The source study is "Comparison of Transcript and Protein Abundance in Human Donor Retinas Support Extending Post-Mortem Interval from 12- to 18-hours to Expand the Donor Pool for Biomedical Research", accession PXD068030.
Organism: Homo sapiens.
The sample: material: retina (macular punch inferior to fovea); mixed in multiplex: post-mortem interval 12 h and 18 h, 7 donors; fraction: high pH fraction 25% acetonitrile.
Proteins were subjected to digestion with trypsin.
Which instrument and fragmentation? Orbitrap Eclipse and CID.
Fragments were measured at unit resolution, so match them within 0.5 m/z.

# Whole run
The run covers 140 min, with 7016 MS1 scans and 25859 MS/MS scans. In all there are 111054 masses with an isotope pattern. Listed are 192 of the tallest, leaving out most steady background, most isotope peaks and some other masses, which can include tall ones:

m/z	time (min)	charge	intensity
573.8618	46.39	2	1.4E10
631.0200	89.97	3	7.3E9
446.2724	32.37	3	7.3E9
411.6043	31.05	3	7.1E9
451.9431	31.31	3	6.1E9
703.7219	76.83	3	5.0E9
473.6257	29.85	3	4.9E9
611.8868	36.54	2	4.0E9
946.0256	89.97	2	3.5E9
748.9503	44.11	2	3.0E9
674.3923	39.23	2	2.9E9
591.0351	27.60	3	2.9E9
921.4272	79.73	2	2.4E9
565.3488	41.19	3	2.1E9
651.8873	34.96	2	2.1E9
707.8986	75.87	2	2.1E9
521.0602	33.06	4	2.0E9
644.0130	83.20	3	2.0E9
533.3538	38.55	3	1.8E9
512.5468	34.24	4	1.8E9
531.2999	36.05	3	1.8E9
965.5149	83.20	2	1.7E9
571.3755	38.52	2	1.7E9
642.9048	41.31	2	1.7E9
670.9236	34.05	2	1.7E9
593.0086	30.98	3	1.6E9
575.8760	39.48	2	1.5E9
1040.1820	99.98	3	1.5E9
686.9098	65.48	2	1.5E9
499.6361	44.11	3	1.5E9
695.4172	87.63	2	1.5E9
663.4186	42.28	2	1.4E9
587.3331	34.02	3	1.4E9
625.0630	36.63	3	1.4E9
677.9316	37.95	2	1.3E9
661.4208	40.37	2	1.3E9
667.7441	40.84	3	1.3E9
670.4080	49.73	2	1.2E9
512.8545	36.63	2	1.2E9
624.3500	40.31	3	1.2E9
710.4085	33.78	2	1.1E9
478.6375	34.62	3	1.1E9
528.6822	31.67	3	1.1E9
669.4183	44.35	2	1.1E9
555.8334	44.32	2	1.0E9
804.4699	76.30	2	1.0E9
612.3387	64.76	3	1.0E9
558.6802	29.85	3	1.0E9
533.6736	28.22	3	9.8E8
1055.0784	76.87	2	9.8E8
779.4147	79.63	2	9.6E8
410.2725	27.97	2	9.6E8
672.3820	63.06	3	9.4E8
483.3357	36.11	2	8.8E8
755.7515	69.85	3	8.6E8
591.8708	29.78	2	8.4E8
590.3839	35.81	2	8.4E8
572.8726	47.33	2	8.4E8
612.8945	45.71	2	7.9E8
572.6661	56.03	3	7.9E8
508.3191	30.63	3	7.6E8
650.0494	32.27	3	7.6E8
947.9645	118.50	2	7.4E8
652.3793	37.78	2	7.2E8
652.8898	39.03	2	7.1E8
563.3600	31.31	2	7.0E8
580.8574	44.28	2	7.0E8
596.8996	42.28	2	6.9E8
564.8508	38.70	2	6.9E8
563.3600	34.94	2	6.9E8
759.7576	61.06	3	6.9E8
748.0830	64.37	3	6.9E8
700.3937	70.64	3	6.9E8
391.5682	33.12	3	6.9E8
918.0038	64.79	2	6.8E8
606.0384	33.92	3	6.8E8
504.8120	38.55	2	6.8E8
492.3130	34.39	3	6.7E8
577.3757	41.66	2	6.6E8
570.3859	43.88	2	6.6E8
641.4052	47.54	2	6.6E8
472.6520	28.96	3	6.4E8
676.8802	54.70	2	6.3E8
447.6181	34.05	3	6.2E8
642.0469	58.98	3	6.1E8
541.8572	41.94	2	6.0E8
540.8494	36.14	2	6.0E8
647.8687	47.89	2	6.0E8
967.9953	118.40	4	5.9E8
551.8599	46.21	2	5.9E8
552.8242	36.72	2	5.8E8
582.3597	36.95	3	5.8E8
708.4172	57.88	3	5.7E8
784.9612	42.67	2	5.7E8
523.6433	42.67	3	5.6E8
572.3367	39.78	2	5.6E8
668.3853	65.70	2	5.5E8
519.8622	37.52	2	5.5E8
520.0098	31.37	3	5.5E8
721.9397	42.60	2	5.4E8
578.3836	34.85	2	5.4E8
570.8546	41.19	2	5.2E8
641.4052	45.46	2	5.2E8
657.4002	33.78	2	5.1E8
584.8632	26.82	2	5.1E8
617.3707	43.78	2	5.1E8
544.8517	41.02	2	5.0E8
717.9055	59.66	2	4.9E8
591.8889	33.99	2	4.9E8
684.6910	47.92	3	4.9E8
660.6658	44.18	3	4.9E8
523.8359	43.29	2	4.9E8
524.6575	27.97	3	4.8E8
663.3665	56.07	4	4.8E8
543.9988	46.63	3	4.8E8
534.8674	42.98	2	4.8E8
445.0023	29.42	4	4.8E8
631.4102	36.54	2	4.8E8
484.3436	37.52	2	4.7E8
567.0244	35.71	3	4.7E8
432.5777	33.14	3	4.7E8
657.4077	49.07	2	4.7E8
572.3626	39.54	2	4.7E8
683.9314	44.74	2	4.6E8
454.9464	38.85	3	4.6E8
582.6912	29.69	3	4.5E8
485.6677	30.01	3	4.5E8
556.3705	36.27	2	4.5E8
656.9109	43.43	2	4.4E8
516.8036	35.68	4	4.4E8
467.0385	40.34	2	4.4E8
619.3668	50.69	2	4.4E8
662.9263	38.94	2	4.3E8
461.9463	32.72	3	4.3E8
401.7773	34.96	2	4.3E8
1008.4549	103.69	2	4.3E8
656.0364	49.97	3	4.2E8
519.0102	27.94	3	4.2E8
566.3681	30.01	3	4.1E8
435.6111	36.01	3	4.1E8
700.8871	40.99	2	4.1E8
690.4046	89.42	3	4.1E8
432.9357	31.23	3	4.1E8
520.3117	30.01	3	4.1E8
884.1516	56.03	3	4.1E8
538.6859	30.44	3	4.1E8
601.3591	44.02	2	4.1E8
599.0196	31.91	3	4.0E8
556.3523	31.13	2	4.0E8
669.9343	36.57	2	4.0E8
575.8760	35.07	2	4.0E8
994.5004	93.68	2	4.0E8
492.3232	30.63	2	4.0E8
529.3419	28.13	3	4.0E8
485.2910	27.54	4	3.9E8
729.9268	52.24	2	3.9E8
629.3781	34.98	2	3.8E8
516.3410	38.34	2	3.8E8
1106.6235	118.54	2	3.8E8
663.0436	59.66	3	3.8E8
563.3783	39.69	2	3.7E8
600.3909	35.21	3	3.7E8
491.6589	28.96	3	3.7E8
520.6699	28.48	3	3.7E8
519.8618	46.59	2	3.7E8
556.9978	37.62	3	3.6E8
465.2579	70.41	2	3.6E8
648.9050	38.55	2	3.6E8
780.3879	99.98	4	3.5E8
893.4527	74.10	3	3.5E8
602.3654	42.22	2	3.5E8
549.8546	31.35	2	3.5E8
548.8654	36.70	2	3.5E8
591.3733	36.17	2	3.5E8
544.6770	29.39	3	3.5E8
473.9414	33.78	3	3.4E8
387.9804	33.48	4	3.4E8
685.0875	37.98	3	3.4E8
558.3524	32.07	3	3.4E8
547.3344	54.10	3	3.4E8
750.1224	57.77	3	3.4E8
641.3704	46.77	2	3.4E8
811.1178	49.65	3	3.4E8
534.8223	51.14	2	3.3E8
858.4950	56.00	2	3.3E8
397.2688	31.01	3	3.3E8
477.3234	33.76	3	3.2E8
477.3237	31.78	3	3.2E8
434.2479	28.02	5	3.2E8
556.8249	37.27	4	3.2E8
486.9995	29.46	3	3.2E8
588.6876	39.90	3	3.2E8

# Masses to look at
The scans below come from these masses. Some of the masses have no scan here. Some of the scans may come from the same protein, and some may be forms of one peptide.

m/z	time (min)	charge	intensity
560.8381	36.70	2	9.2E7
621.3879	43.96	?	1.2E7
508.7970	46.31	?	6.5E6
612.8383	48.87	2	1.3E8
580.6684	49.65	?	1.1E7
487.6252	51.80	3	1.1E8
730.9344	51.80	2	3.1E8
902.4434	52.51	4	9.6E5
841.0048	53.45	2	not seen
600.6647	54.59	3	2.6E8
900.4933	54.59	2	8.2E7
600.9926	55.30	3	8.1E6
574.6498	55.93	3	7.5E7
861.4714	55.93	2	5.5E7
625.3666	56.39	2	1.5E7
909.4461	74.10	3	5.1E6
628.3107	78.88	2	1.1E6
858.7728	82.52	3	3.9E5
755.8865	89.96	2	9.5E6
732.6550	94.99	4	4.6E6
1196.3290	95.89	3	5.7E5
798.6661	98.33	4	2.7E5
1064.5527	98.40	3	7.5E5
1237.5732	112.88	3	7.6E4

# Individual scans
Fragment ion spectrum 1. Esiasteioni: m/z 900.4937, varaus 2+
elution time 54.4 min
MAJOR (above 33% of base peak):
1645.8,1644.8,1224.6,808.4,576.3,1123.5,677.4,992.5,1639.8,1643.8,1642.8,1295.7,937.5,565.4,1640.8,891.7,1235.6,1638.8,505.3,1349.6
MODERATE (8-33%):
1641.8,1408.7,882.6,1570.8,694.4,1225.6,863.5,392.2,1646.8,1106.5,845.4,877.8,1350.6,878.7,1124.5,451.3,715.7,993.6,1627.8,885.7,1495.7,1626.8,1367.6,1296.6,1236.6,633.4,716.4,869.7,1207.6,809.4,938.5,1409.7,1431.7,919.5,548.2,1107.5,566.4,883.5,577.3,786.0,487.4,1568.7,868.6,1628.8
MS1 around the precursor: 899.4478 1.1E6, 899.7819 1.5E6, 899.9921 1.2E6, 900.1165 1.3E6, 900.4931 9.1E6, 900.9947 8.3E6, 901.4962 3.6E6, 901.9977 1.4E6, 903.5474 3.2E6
Identified fragments: {"y1 +K(+304.21)": 451.3, "y2 +N": 565.4, "y3 +E": 694.4, "y4 +N": 808.4, "y5 +E": 937.5, "y6 +W": 1123.5, "y7 +T": 1224.6, "y8 +A": 1295.7, "y9 +L": 1408.7, "b1 +(+304.21)-S": 392.2, "b2 +L": 505.3, "b3 +A": 576.3, "b4 +T": 677.4, "b5 +W": 863.5, "b6 +E": 992.5, "b7 +N": 1106.5, "b8 +E": 1235.6, "b9 +N": 1349.6, "y5-H2O": 919.5, "b2-H2O": 487.4, "b5-H2O": 845.4, "y2-NH3 or a3": 548.2, "y7-NH3 or a8": 1207.6, "parent-H2O 2+": 891.7, "y2 isotope": 566.4, "b3 isotope": 577.3, "y4 isotope": 809.4, "y5 isotope": 938.5, "b6 isotope": 993.6, "b7 isotope": 1107.5, "y6 isotope": 1124.5, "y7 isotope": 1225.6, "b8 isotope": 1236.6, "y8 isotope": 1296.6, "b9 isotope": 1350.6, "y9 isotope": 1409.7}
Peptide matches:
* (+304.21)-SLATWENENK(+304.21), probability 99%
From: Cellular retinoic acid-binding protein 1 (CRABP1, P29762)

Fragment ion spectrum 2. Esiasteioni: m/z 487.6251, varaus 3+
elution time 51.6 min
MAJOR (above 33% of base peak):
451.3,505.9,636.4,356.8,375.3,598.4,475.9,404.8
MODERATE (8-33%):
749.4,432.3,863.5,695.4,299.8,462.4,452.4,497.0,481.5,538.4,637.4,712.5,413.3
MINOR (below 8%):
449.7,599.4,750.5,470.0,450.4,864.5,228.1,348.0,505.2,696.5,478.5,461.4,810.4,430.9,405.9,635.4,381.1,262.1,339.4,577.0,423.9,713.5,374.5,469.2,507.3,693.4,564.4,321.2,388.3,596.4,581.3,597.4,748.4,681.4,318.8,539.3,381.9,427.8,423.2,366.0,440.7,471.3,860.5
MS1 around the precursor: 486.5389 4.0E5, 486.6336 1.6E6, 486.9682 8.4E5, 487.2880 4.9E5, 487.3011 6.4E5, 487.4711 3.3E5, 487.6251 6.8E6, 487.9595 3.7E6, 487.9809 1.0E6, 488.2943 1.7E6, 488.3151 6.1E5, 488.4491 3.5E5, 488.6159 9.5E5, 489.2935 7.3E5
Identified fragments: {"y1 +K(+304.21)": 451.3, "y2 +F": 598.4, "y2 2+": 299.8, "y3 +N": 712.5, "y3 2+": 356.8, "y4 2+ +I": 413.3, "b2 +(+304.21)-TT": 507.3, "b3 +E": 636.4, "b4 +I": 749.4, "b4 2+": 375.3, "b5 +N": 863.5, "b5 2+": 432.3, "b6 2+ +F": 505.9, "y3-NH3": 695.4, "b6-H2O 2+": 497.0, "y1 isotope": 452.4, "y2 isotope": 599.4, "b3 isotope": 637.4, "y3-NH3 isotope": 696.5, "y3 isotope": 713.5, "b4 isotope": 750.5, "b5 isotope": 864.5}
Peptide matches:
* (+304.21)-TTEINFK(+304.21), probability 99%
From: Cellular retinoic acid-binding protein 1 (CRABP1, P29762) (or a close relative)

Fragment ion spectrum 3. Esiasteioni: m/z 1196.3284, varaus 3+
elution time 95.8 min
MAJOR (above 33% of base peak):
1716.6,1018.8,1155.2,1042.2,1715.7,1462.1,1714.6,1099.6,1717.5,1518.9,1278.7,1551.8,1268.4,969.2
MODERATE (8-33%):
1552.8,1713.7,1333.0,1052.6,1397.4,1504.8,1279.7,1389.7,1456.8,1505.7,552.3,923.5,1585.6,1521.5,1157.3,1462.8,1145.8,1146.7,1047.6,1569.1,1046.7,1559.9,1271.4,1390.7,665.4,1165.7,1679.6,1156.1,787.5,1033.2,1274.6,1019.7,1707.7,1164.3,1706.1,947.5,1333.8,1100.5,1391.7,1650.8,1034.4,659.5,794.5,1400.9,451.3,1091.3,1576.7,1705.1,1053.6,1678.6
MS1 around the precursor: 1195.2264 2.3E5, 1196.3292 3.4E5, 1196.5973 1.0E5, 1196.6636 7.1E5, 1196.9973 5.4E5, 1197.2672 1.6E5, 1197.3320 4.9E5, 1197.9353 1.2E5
Identified fragments: {"y1 +K(+304.21)": 451.3, "y2 +T": 552.3, "y3 +I": 665.4, "y4 +E": 794.5, "y5 +E": 923.5, "y6 +E": 1052.6, "y7 +L": 1165.7, "y8 +L": 1278.7, "y11 +GTD": 1551.8, "y12 +V": 1650.8, "y13 2+ +K(+304.21)": 1042.2, "y14 2+ +D": 1099.6, "y15 2+ +D": 1157.3, "y17 2+ +VE": 1271.4, "y19 2+ +C(+57.02)V": 1400.9, "y21 2+ +IQ": 1521.5, "y22 2+ +Q": 1585.6, "b3 +(+304.21)-LQI": 659.5, "b4 +Q": 787.5, "b5 +C(+57.02)": 947.5, "b6 +V": 1046.7, "b7 +V": 1145.8, "b8 +E": 1274.6, "b9 +D": 1389.7, "b10 +D": 1504.8, "b11 2+ +K(+304.21)": 969.2, "b12 2+ +V": 1018.8, "b15 2+ +GTD": 1155.2, "b17 2+ +LL": 1268.4, "b18 2+ +E": 1333.0, "b19 2+ +E": 1397.4, "b20 2+ +E": 1462.1, "b22 2+ +IT": 1569.1, "y13-H2O 2+": 1033.2, "b22-H2O 2+": 1559.9, "y6 isotope": 1053.6, "y8 isotope": 1279.7, "b9 isotope": 1390.7, "b10 isotope": 1505.7, "y11 isotope": 1552.8}
Peptide matches:
* (+304.21)-LQIQC(+57.02)VVEDDK(+304.21)VGTDLLEEEITK(+304.21), probability 99%
From: Elongation factor 1-delta (EEF1D, P29692)

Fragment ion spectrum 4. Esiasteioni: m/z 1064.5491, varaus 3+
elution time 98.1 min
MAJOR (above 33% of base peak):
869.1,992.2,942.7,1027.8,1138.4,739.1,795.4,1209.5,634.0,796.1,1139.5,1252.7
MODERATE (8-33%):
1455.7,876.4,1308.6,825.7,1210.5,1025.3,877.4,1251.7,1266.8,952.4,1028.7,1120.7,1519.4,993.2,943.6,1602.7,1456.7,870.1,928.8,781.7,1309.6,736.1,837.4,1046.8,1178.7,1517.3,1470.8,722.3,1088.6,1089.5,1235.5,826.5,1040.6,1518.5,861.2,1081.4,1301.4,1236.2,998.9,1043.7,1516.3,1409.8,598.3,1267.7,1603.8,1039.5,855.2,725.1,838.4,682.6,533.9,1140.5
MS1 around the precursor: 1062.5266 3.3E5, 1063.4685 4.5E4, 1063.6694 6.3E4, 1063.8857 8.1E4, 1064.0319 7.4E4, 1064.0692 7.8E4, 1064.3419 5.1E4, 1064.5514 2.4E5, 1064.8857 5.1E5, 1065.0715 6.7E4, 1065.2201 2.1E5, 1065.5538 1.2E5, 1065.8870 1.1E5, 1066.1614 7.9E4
Identified fragments: {"y6": 722.3, "y7 +D": 837.4, "y8 +D": 952.4, "y9 +E": 1081.4, "y10 +G": 1138.4, "y11 +A": 1209.5, "y12 +V": 1308.6, "y13 +F": 1455.7, "y14 +F": 1602.7, "y18 2+": 998.9, "b4 2+": 533.9, "b5 2+ +E": 598.3, "b6 +A": 1266.8, "b6 2+": 634.0, "b7 2+ +P": 682.6, "b8 2+ +L": 739.1, "b9 2+ +L": 795.4, "b10 2+ +F": 869.1, "b11 2+ +F": 942.7, "b12 2+ +V": 992.2, "b13 2+ +A": 1027.8, "b15 2+ +GE": 1120.7, "b18 2+ +DDM": 1301.4, "y7 isotope": 838.4, "y10 isotope": 1139.5, "y11 isotope": 1210.5, "b6 isotope": 1267.7, "y12 isotope": 1309.6, "y13 isotope": 1456.7, "y14 isotope": 1603.8}
Peptide matches:
* (+304.21)-AK(+304.21)EEEAPLLFFVAGEDDMTDSLR, probability 99%
From: Nucleoredoxin (NXN, Q6DKJ4)

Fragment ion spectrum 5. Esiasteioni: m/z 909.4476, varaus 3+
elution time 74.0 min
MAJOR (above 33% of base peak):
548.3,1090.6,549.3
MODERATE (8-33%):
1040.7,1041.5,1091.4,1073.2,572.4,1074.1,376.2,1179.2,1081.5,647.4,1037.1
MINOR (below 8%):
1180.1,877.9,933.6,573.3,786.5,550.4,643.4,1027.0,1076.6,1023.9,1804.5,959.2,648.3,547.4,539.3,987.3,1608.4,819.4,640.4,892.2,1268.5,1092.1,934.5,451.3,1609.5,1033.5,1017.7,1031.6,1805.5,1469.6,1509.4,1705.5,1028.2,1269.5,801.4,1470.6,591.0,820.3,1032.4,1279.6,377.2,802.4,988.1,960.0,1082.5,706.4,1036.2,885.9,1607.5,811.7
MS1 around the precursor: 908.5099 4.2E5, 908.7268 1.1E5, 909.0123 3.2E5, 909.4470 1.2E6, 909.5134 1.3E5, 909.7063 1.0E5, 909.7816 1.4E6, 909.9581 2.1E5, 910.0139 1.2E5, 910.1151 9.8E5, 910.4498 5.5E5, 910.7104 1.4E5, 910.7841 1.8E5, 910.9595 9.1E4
Identified fragments: {"y1 +K(+304.21)": 451.3, "b16 2+": 1073.2, "b2-NH3": 572.4, "b2-NH3 isotope": 573.3}
Peptide matches:
* (+304.21)-FHC(+57.02)QC(+57.02)PPGRVGPTC(+57.02)ADEK(+304.21) picked at isotope +2, probability 25%
* (+304.21)-FHC(+57.02)Q(+0.98)C(+57.02)PPGRVGPTC(+57.02)ADEK(+304.21) picked at isotope +1, probability 5%
From: Agrin (AGRN, O00468), if the peptide is right

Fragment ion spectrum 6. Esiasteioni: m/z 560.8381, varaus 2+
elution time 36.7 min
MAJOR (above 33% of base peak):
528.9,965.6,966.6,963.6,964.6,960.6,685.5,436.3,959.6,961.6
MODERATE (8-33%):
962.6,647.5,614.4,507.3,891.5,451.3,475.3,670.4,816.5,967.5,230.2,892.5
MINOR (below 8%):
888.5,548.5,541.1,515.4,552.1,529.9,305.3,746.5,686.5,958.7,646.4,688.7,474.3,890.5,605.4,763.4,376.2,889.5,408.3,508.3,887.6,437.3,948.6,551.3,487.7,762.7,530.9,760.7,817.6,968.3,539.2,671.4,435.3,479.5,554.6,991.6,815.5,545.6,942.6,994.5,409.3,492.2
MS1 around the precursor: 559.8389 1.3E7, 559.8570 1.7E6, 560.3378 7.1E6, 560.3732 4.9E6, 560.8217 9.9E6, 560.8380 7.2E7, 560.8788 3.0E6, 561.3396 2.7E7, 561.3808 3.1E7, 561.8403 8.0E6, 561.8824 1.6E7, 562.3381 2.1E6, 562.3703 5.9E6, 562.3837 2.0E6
Identified fragments: none made
Peptide matches: unassigned

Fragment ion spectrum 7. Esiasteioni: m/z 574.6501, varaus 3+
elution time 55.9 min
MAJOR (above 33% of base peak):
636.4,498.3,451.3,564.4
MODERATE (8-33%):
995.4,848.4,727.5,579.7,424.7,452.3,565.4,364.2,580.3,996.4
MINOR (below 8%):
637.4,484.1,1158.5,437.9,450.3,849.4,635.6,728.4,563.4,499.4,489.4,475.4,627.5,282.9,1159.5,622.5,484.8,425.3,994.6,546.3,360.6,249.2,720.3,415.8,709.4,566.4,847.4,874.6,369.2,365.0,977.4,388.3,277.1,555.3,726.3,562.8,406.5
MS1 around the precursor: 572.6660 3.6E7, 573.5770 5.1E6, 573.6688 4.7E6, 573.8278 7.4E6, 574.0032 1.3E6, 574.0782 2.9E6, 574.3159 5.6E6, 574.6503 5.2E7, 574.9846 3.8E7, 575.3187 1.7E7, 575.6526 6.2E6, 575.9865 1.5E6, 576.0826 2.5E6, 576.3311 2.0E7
Identified fragments: {"y1 +K(+304.21)": 451.3, "y2 +I": 564.4, "y3 +Y": 727.5, "y3 2+": 364.2, "y4 +F": 874.6, "y4 2+": 437.9, "b4": 720.3, "b5 +Q": 848.4, "b5 2+": 424.7, "b6 +F": 995.4, "b6 2+": 498.3, "b7 +Y": 1158.5, "b7 2+": 579.7, "b8 2+ +I": 636.4, "y2-H2O": 546.3, "b6-H2O 2+": 489.4, "y1 isotope": 452.3, "y2 isotope": 565.4, "y3 isotope": 728.4, "b5 isotope": 849.4, "b6 isotope": 996.4, "b7 isotope": 1159.5}
Peptide matches:
* (+304.21)-QDGDQFYIK(+304.21), probability 99%
From: Cellular retinoic acid-binding protein 1 (CRABP1, P29762)

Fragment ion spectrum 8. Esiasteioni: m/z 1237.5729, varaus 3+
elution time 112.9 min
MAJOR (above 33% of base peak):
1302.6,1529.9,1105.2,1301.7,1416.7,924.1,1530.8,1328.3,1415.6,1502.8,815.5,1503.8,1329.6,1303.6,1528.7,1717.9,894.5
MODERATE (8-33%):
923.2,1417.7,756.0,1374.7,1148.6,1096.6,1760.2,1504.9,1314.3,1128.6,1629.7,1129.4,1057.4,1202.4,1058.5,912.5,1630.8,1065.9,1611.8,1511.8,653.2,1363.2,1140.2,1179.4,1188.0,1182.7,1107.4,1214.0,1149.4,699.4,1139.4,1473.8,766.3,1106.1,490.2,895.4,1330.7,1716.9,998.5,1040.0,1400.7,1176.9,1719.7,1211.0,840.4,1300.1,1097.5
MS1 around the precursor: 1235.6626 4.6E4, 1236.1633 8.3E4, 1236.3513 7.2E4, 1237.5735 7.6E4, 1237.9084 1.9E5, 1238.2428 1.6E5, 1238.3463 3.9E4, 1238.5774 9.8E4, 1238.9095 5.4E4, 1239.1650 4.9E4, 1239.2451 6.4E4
Identified fragments: {"y4": 490.2, "y5 +Y": 653.2, "y6 +L": 766.3, "y7 +Q": 894.5, "y8 +Y": 1057.4, "y10 +PF": 1301.7, "y12 +SN": 1502.8, "b5": 912.5, "b7 +SE": 1128.6, "b11": 1528.7, "b12 +T": 1629.7, "b12 2+": 815.5, "b17 2+": 1105.2, "b24 2+": 1529.9, "b27 2+ +YDT": 1719.7, "y19 2+ or b18 2+": 1148.6, "b10 or y11": 1415.6, "y14 or b13": 1716.9, "y7 isotope": 895.4, "y12 isotope": 1503.8, "b12 isotope": 1630.8}
Peptide matches:
* (+304.21)-YEEGESEAESITSFMDVSNPFYQLYDTVR, probability 99%
From: Protein polybromo-1 (PBRM1, Q86U86)

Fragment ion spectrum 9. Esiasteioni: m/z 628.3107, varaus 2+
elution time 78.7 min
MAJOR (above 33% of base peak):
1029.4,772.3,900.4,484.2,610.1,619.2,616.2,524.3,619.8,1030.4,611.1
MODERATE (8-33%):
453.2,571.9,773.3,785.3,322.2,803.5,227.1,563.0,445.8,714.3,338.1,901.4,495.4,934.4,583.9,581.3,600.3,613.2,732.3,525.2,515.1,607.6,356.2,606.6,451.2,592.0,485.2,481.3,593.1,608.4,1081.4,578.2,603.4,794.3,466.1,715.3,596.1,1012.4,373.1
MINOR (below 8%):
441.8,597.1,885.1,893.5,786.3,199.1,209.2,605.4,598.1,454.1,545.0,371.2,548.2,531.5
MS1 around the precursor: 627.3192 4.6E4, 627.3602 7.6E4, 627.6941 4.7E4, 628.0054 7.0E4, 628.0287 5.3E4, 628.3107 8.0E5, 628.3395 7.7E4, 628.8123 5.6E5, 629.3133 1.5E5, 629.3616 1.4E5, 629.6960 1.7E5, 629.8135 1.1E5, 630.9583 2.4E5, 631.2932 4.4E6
Identified fragments: none made
Peptide matches: unknown

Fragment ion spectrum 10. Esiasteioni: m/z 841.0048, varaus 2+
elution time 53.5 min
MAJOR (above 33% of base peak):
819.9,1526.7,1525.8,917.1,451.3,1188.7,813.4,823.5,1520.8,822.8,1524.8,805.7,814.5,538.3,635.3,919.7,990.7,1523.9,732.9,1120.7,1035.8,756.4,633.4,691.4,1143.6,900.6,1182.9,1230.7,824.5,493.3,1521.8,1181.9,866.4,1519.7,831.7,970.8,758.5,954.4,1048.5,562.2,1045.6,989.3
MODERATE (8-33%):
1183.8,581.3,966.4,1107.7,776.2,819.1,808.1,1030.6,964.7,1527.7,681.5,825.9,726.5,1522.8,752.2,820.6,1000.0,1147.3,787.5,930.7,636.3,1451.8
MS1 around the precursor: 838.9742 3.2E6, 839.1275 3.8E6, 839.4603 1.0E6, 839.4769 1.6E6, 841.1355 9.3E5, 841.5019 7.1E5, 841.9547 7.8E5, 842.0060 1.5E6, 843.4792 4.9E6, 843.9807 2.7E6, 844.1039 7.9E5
Identified fragments: {"y1 +K(+304.21)": 451.3, "y2 +S": 538.3, "y6": 990.7, "y8 +PT": 1188.7, "b2 +(+304.21)-ST": 493.3, "b4 +PT": 691.4, "b7 +PEL": 1030.6, "b8 +I": 1143.6, "b9 +S": 1230.7, "a3": 562.2, "parent-H2O 2+": 831.7}
Peptide matches:
* (+304.21)-STPTPELISK(+304.21), probability 99%
From: SH3-containing GRB2-like protein 3-interacting protein 1 (SGIP1, Q9BQI5)

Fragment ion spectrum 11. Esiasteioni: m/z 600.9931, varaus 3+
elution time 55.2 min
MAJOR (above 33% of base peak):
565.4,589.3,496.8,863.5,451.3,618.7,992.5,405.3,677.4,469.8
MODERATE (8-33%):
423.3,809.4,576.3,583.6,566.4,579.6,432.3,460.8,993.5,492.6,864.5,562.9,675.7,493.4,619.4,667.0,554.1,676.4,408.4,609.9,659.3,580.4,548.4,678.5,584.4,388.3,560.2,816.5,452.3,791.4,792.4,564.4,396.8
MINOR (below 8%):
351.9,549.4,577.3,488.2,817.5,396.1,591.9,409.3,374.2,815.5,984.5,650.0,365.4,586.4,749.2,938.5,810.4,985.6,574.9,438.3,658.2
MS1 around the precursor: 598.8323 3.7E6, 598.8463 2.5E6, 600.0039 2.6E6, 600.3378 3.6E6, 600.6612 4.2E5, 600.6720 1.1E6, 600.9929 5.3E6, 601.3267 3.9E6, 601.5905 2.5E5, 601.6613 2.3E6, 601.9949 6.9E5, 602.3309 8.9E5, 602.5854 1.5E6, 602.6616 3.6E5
Against scan 1, this peptide measures about 0.98 Da heavier. The peaks in common include that scan's b3, b4, b5, b6, y1 and y2.
Identified fragments: {"y1 +K(+304.21)": 451.3, "y2 +N": 565.4, "y4 +N(+0.98)E": 809.4, "y4 2+": 405.3, "y5 +E": 938.5, "y5 2+": 469.8, "y6 2+ +W": 562.9, "b3 +(+304.21)-SLA": 576.3, "b4 +T": 677.4, "b5 +W": 863.5, "b5 2+": 432.3, "b6 +E": 992.5, "b6 2+": 496.8, "b8 2+ +N(+0.98)E": 618.7, "y4-H2O": 791.4, "b5-H2O 2+": 423.3, "b8-H2O 2+": 609.9, "b9-H2O 2+": 667.0, "a3": 548.4, "y1 isotope": 452.3, "y2 isotope": 566.4, "b3 isotope": 577.3, "b4 isotope": 678.5, "y4 isotope": 810.4, "b5 isotope": 864.5, "b6 isotope": 993.5}
Peptide matches:
* (+304.21)-SLATWEN(+0.98)ENK(+304.21), probability 65%
* (+304.21)-SLATWENEN(+0.98)K(+304.21), probability 30%
From: Cellular retinoic acid-binding protein 1 (CRABP1, P29762)

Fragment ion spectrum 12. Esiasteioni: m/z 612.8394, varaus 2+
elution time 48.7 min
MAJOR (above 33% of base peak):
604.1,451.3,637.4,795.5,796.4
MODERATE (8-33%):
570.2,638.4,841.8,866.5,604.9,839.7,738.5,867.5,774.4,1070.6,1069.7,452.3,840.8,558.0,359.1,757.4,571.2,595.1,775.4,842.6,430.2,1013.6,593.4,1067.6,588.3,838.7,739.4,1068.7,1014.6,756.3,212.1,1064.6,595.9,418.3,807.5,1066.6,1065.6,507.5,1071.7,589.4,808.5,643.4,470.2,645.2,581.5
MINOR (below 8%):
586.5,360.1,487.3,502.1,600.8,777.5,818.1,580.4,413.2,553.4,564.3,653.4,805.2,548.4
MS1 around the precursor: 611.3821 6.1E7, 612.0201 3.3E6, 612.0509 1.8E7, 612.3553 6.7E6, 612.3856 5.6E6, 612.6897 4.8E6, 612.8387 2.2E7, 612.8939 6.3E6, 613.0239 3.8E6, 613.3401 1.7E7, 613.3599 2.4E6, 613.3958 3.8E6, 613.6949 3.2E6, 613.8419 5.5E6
Identified fragments: {"y1 +K(+304.21)": 451.3, "y2 +W": 637.4, "y3 +T": 738.5, "y4 +G": 795.5, "y5 +A": 866.5, "y6 +F": 1013.6, "y6 2+": 507.5, "y7 2+ +N": 564.3, "b2 +PN": 212.1, "b3 +F": 359.1, "b4 +A": 430.2, "b5 +G": 487.3, "b6 +T": 588.3, "b7 +W": 774.4, "y4-H2O": 777.5, "b4-NH3": 413.2, "b5-NH3": 470.2, "b6-H2O": 570.2, "b7-H2O": 756.3, "b7-NH3": 757.4, "parent-H2O 2+": 604.1, "y1 isotope": 452.3, "y2 isotope": 638.4, "y3 isotope": 739.4}
Peptide matches:
* PNFAGTWK(+304.21), probability 99%
From: Cellular retinoic acid-binding protein 1 (CRABP1, P29762)

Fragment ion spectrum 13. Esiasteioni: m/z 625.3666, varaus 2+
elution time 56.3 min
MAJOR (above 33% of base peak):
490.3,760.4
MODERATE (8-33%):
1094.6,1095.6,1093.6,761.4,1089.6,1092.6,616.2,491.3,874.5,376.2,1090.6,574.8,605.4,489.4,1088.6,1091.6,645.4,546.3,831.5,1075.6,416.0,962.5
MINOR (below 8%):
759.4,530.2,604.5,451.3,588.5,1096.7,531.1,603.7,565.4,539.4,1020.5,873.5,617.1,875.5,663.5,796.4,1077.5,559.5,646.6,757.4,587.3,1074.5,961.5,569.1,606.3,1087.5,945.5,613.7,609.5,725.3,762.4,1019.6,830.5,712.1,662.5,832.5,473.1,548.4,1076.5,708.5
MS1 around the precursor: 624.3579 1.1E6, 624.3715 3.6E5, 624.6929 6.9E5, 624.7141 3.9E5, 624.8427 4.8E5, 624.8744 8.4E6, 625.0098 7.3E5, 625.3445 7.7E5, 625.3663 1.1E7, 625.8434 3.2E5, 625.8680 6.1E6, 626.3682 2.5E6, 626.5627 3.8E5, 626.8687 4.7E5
Identified fragments: {"y4": 490.3, "y5 +N(+0.98)": 605.4, "y7 +GV": 761.4, "y8 +L": 874.5, "b1 +(+304.21)-A": 376.2, "b2 +L": 489.4, "b3 +G": 546.3, "b4 +V": 645.4, "b5 +N(+0.98)": 760.4, "b6 +A": 831.5, "b7 +M": 962.5, "b8 +L": 1075.6, "y5-H2O": 587.3, "b7-NH3": 945.5, "parent-H2O 2+": 616.2, "y4 isotope": 491.3, "y5 isotope": 606.3, "b4 isotope": 646.6, "y7 isotope": 762.4, "b6 isotope": 832.5, "y8 isotope": 875.5, "b8 isotope": 1076.5}
Peptide matches:
* (+304.21)-ALGVN(+0.98)AMLR, probability 99%
From: Cellular retinoic acid-binding protein 1 (CRABP1, P29762)

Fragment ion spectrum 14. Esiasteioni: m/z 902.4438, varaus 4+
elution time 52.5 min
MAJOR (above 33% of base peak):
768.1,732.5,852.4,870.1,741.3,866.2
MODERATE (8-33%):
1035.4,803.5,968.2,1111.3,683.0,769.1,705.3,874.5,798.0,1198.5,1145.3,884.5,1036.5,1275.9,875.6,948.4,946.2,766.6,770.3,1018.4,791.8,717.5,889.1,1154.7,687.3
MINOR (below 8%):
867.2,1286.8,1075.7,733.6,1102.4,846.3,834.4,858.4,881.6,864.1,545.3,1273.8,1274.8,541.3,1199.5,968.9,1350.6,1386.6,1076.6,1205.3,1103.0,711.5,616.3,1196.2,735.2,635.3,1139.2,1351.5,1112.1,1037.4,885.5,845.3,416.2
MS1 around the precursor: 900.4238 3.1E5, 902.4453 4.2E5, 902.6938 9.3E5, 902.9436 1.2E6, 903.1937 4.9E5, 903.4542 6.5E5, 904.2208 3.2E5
Identified fragments: {"y3 +LQR": 416.2, "y4 +E": 545.3, "y5 +C(+57.02)": 705.3, "y6 +E": 834.4, "y7 +N": 948.4, "y8 +S": 1035.4, "y9 +Y": 1198.5, "y11 +ST": 1386.6, "b4 2+": 541.3, "b7 2+ +PSV": 683.0, "b8 2+ +V": 732.5, "b9 2+ +A": 768.1, "b11 2+ +PV": 866.2, "b12 2+ +C(+57.02)": 946.2, "b15 2+ +GSD": 1075.7, "b16 2+ +A": 1111.3, "b17 2+ +S": 1154.7, "b18 2+ +T": 1205.3, "b19 2+ +Y": 1286.8, "y5-H2O": 687.3, "y8-NH3 or b14 2+": 1018.4, "y8 isotope": 1036.5, "y9 isotope": 1199.5}
Peptide matches:
* (+304.21)-K(+304.21)SPC(+57.02)PSVVAPVC(+57.02)GSDASTYSNEC(+57.02)ELQR, probability 99%
From: Agrin (AGRN, O00468)

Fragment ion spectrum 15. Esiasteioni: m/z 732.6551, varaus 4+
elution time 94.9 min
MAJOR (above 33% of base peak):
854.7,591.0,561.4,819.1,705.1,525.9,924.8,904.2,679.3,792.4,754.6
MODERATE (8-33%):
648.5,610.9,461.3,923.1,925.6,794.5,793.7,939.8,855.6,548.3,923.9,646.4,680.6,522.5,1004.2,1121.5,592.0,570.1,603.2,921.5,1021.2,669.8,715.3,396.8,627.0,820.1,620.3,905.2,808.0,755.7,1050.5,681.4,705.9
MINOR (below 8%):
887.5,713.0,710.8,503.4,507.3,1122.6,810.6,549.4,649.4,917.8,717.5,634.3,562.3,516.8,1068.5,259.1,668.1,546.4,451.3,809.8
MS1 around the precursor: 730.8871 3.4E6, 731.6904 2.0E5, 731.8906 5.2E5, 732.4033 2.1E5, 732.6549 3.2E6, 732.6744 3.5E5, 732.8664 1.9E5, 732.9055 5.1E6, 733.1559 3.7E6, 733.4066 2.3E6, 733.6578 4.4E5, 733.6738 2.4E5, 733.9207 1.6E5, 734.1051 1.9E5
Identified fragments: {"y1 +K(+304.21)": 451.3, "y2 +P": 548.3, "y5 +PIE": 887.5, "y6 2+ +R": 522.5, "y7 2+ +H": 591.0, "y8 2+ +D": 648.5, "y9 2+ +L": 705.1, "y10 2+ +V": 754.6, "y10 3+": 503.4, "y11 2+ +E": 819.1, "y11 3+": 546.4, "y12 2+ +A": 854.7, "y12 3+": 570.1, "y13 2+ +V": 904.2, "y13 3+": 603.2, "y14 2+ +A": 939.8, "y14 3+": 627.0, "y15 2+ +E": 1004.2, "y15 3+": 669.8, "y16 2+ +E": 1068.5, "y16 3+": 713.0, "b2 +(+304.21)-SD": 507.3, "b4 +TA": 679.3, "b5 +L": 792.4, "b6 +E": 921.5, "b7 +E": 1050.5, "b7 2+": 525.9, "b8 +A": 1121.5, "b9 2+ +V": 610.9, "b10 2+ +A": 646.4, "b11 2+ +E": 710.8, "b16 2+": 1021.2, "y19 3+ or b13-H2O 2+": 808.0, "y2 isotope": 549.4, "b8 isotope": 1122.6}
Peptide matches:
* (+304.21)-SDTALEEAVAEVLDHRPIEPK(+304.21), probability 99%
From: Exopolyphosphatase PRUNE1 (PRUNE1, Q86TP1)

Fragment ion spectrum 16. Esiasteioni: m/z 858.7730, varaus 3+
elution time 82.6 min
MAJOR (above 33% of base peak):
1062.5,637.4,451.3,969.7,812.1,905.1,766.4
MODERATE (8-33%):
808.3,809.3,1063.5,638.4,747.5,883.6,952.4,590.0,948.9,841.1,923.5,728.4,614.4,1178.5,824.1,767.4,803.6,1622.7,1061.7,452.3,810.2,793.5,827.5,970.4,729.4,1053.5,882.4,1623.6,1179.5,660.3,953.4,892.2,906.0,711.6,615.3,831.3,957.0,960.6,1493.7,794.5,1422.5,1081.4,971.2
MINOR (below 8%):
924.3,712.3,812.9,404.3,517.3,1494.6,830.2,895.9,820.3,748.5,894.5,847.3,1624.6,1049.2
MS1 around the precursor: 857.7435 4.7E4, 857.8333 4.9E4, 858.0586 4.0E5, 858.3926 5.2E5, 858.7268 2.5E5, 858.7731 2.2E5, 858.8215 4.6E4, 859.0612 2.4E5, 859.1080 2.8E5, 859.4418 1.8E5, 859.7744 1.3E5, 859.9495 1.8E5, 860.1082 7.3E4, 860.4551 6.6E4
Identified fragments: {"y1 +K(+304.21)": 451.3, "y2 +W": 637.4, "y3 +E": 766.4, "y4 +W": 952.4, "y5 +E": 1081.4, "y11 2+": 841.1, "b1 +(+304.21)-V": 404.3, "b2 +L": 517.3, "b4 +EM(+15.99)": 793.5, "b5 +T": 894.5, "b8 +GNI": 1178.5, "b8 2+": 590.0, "b10 +DE": 1422.5, "b10 2+": 712.3, "b11 +A": 1493.7, "b11 2+": 747.5, "b12 +E": 1622.7, "b13 2+ +W": 905.1, "b14 2+ +E": 969.7, "b15 2+ +W": 1062.5, "y12-H2O 2+": 882.4, "b13-H2O 2+": 895.9, "b14-H2O 2+": 960.6, "b15-H2O 2+": 1053.5, "b12 2+ or y10 2+": 812.1, "y1 isotope": 452.3, "y2 isotope": 638.4, "y3 isotope": 767.4, "b4 isotope": 794.5, "y4 isotope": 953.4, "b8 isotope": 1179.5, "b11 isotope": 1494.6, "b12 isotope": 1623.6}
Peptide matches:
* (+304.21)-VLEM(+15.99)TGNIDEAEWEWK(+304.21), probability 99%
From: Cholinesterase (BCHE, P06276)

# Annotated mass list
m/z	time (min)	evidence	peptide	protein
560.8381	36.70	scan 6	not assigned	-
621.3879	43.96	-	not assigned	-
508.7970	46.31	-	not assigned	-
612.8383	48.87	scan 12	PNFAGTWK(+304.21)	CRABP1
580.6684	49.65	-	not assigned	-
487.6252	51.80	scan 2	(+304.21)-TTEINFK(+304.21)	CRABP1 (or a close relative)
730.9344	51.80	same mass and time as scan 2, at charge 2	(+304.21)-TTEINFK(+304.21)	CRABP1 (or a close relative)
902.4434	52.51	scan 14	(+304.21)-K(+304.21)SPC(+57.02)PSVVAPVC(+57.02)GSDASTYSNEC(+57.02)ELQR	AGRN
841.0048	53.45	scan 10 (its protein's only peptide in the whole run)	(+304.21)-STPTPELISK(+304.21)	SGIP1 (rests on one peptide)
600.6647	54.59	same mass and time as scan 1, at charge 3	(+304.21)-SLATWENENK(+304.21)	CRABP1
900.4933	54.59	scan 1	(+304.21)-SLATWENENK(+304.21)	CRABP1
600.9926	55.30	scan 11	(+304.21)-SLATWEN(+0.98)ENK(+304.21) (site uncertain)	CRABP1
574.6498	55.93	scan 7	(+304.21)-QDGDQFYIK(+304.21)	CRABP1
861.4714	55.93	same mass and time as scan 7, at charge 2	(+304.21)-QDGDQFYIK(+304.21)	CRABP1
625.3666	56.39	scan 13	(+304.21)-ALGVN(+0.98)AMLR	CRABP1
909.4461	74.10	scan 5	(+304.21)-FHC(+57.02)QC(+57.02)PPGRVGPTC(+57.02)ADEK(+304.21) picked at isotope +2 (only a guess)	AGRN, if the peptide is right
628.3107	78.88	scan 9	not assigned	-
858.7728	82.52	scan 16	(+304.21)-VLEM(+15.99)TGNIDEAEWEWK(+304.21)	BCHE
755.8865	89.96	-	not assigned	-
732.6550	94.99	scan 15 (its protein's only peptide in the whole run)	(+304.21)-SDTALEEAVAEVLDHRPIEPK(+304.21)	PRUNE1 (rests on one peptide)
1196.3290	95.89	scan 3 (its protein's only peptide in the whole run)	(+304.21)-LQIQC(+57.02)VVEDDK(+304.21)VGTDLLEEEITK(+304.21)	EEF1D (rests on one peptide)
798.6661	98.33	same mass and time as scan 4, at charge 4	(+304.21)-AK(+304.21)EEEAPLLFFVAGEDDMTDSLR	NXN
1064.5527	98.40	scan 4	(+304.21)-AK(+304.21)EEEAPLLFFVAGEDDMTDSLR	NXN
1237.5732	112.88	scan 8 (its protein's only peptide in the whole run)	(+304.21)-YEEGESEAESITSFMDVSNPFYQLYDTVR	PBRM1 (rests on one peptide)

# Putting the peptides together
- Scans 1, 2, 7, 11, 12 and 13: 5 peptides of Cellular retinoic acid-binding protein 1 (CRABP1, P29762). These scans cover residues 2-9, 22-30, 46-54, 61-67 and 84-93 of its 137 residues. 1 of the peptides could also come from a close relative.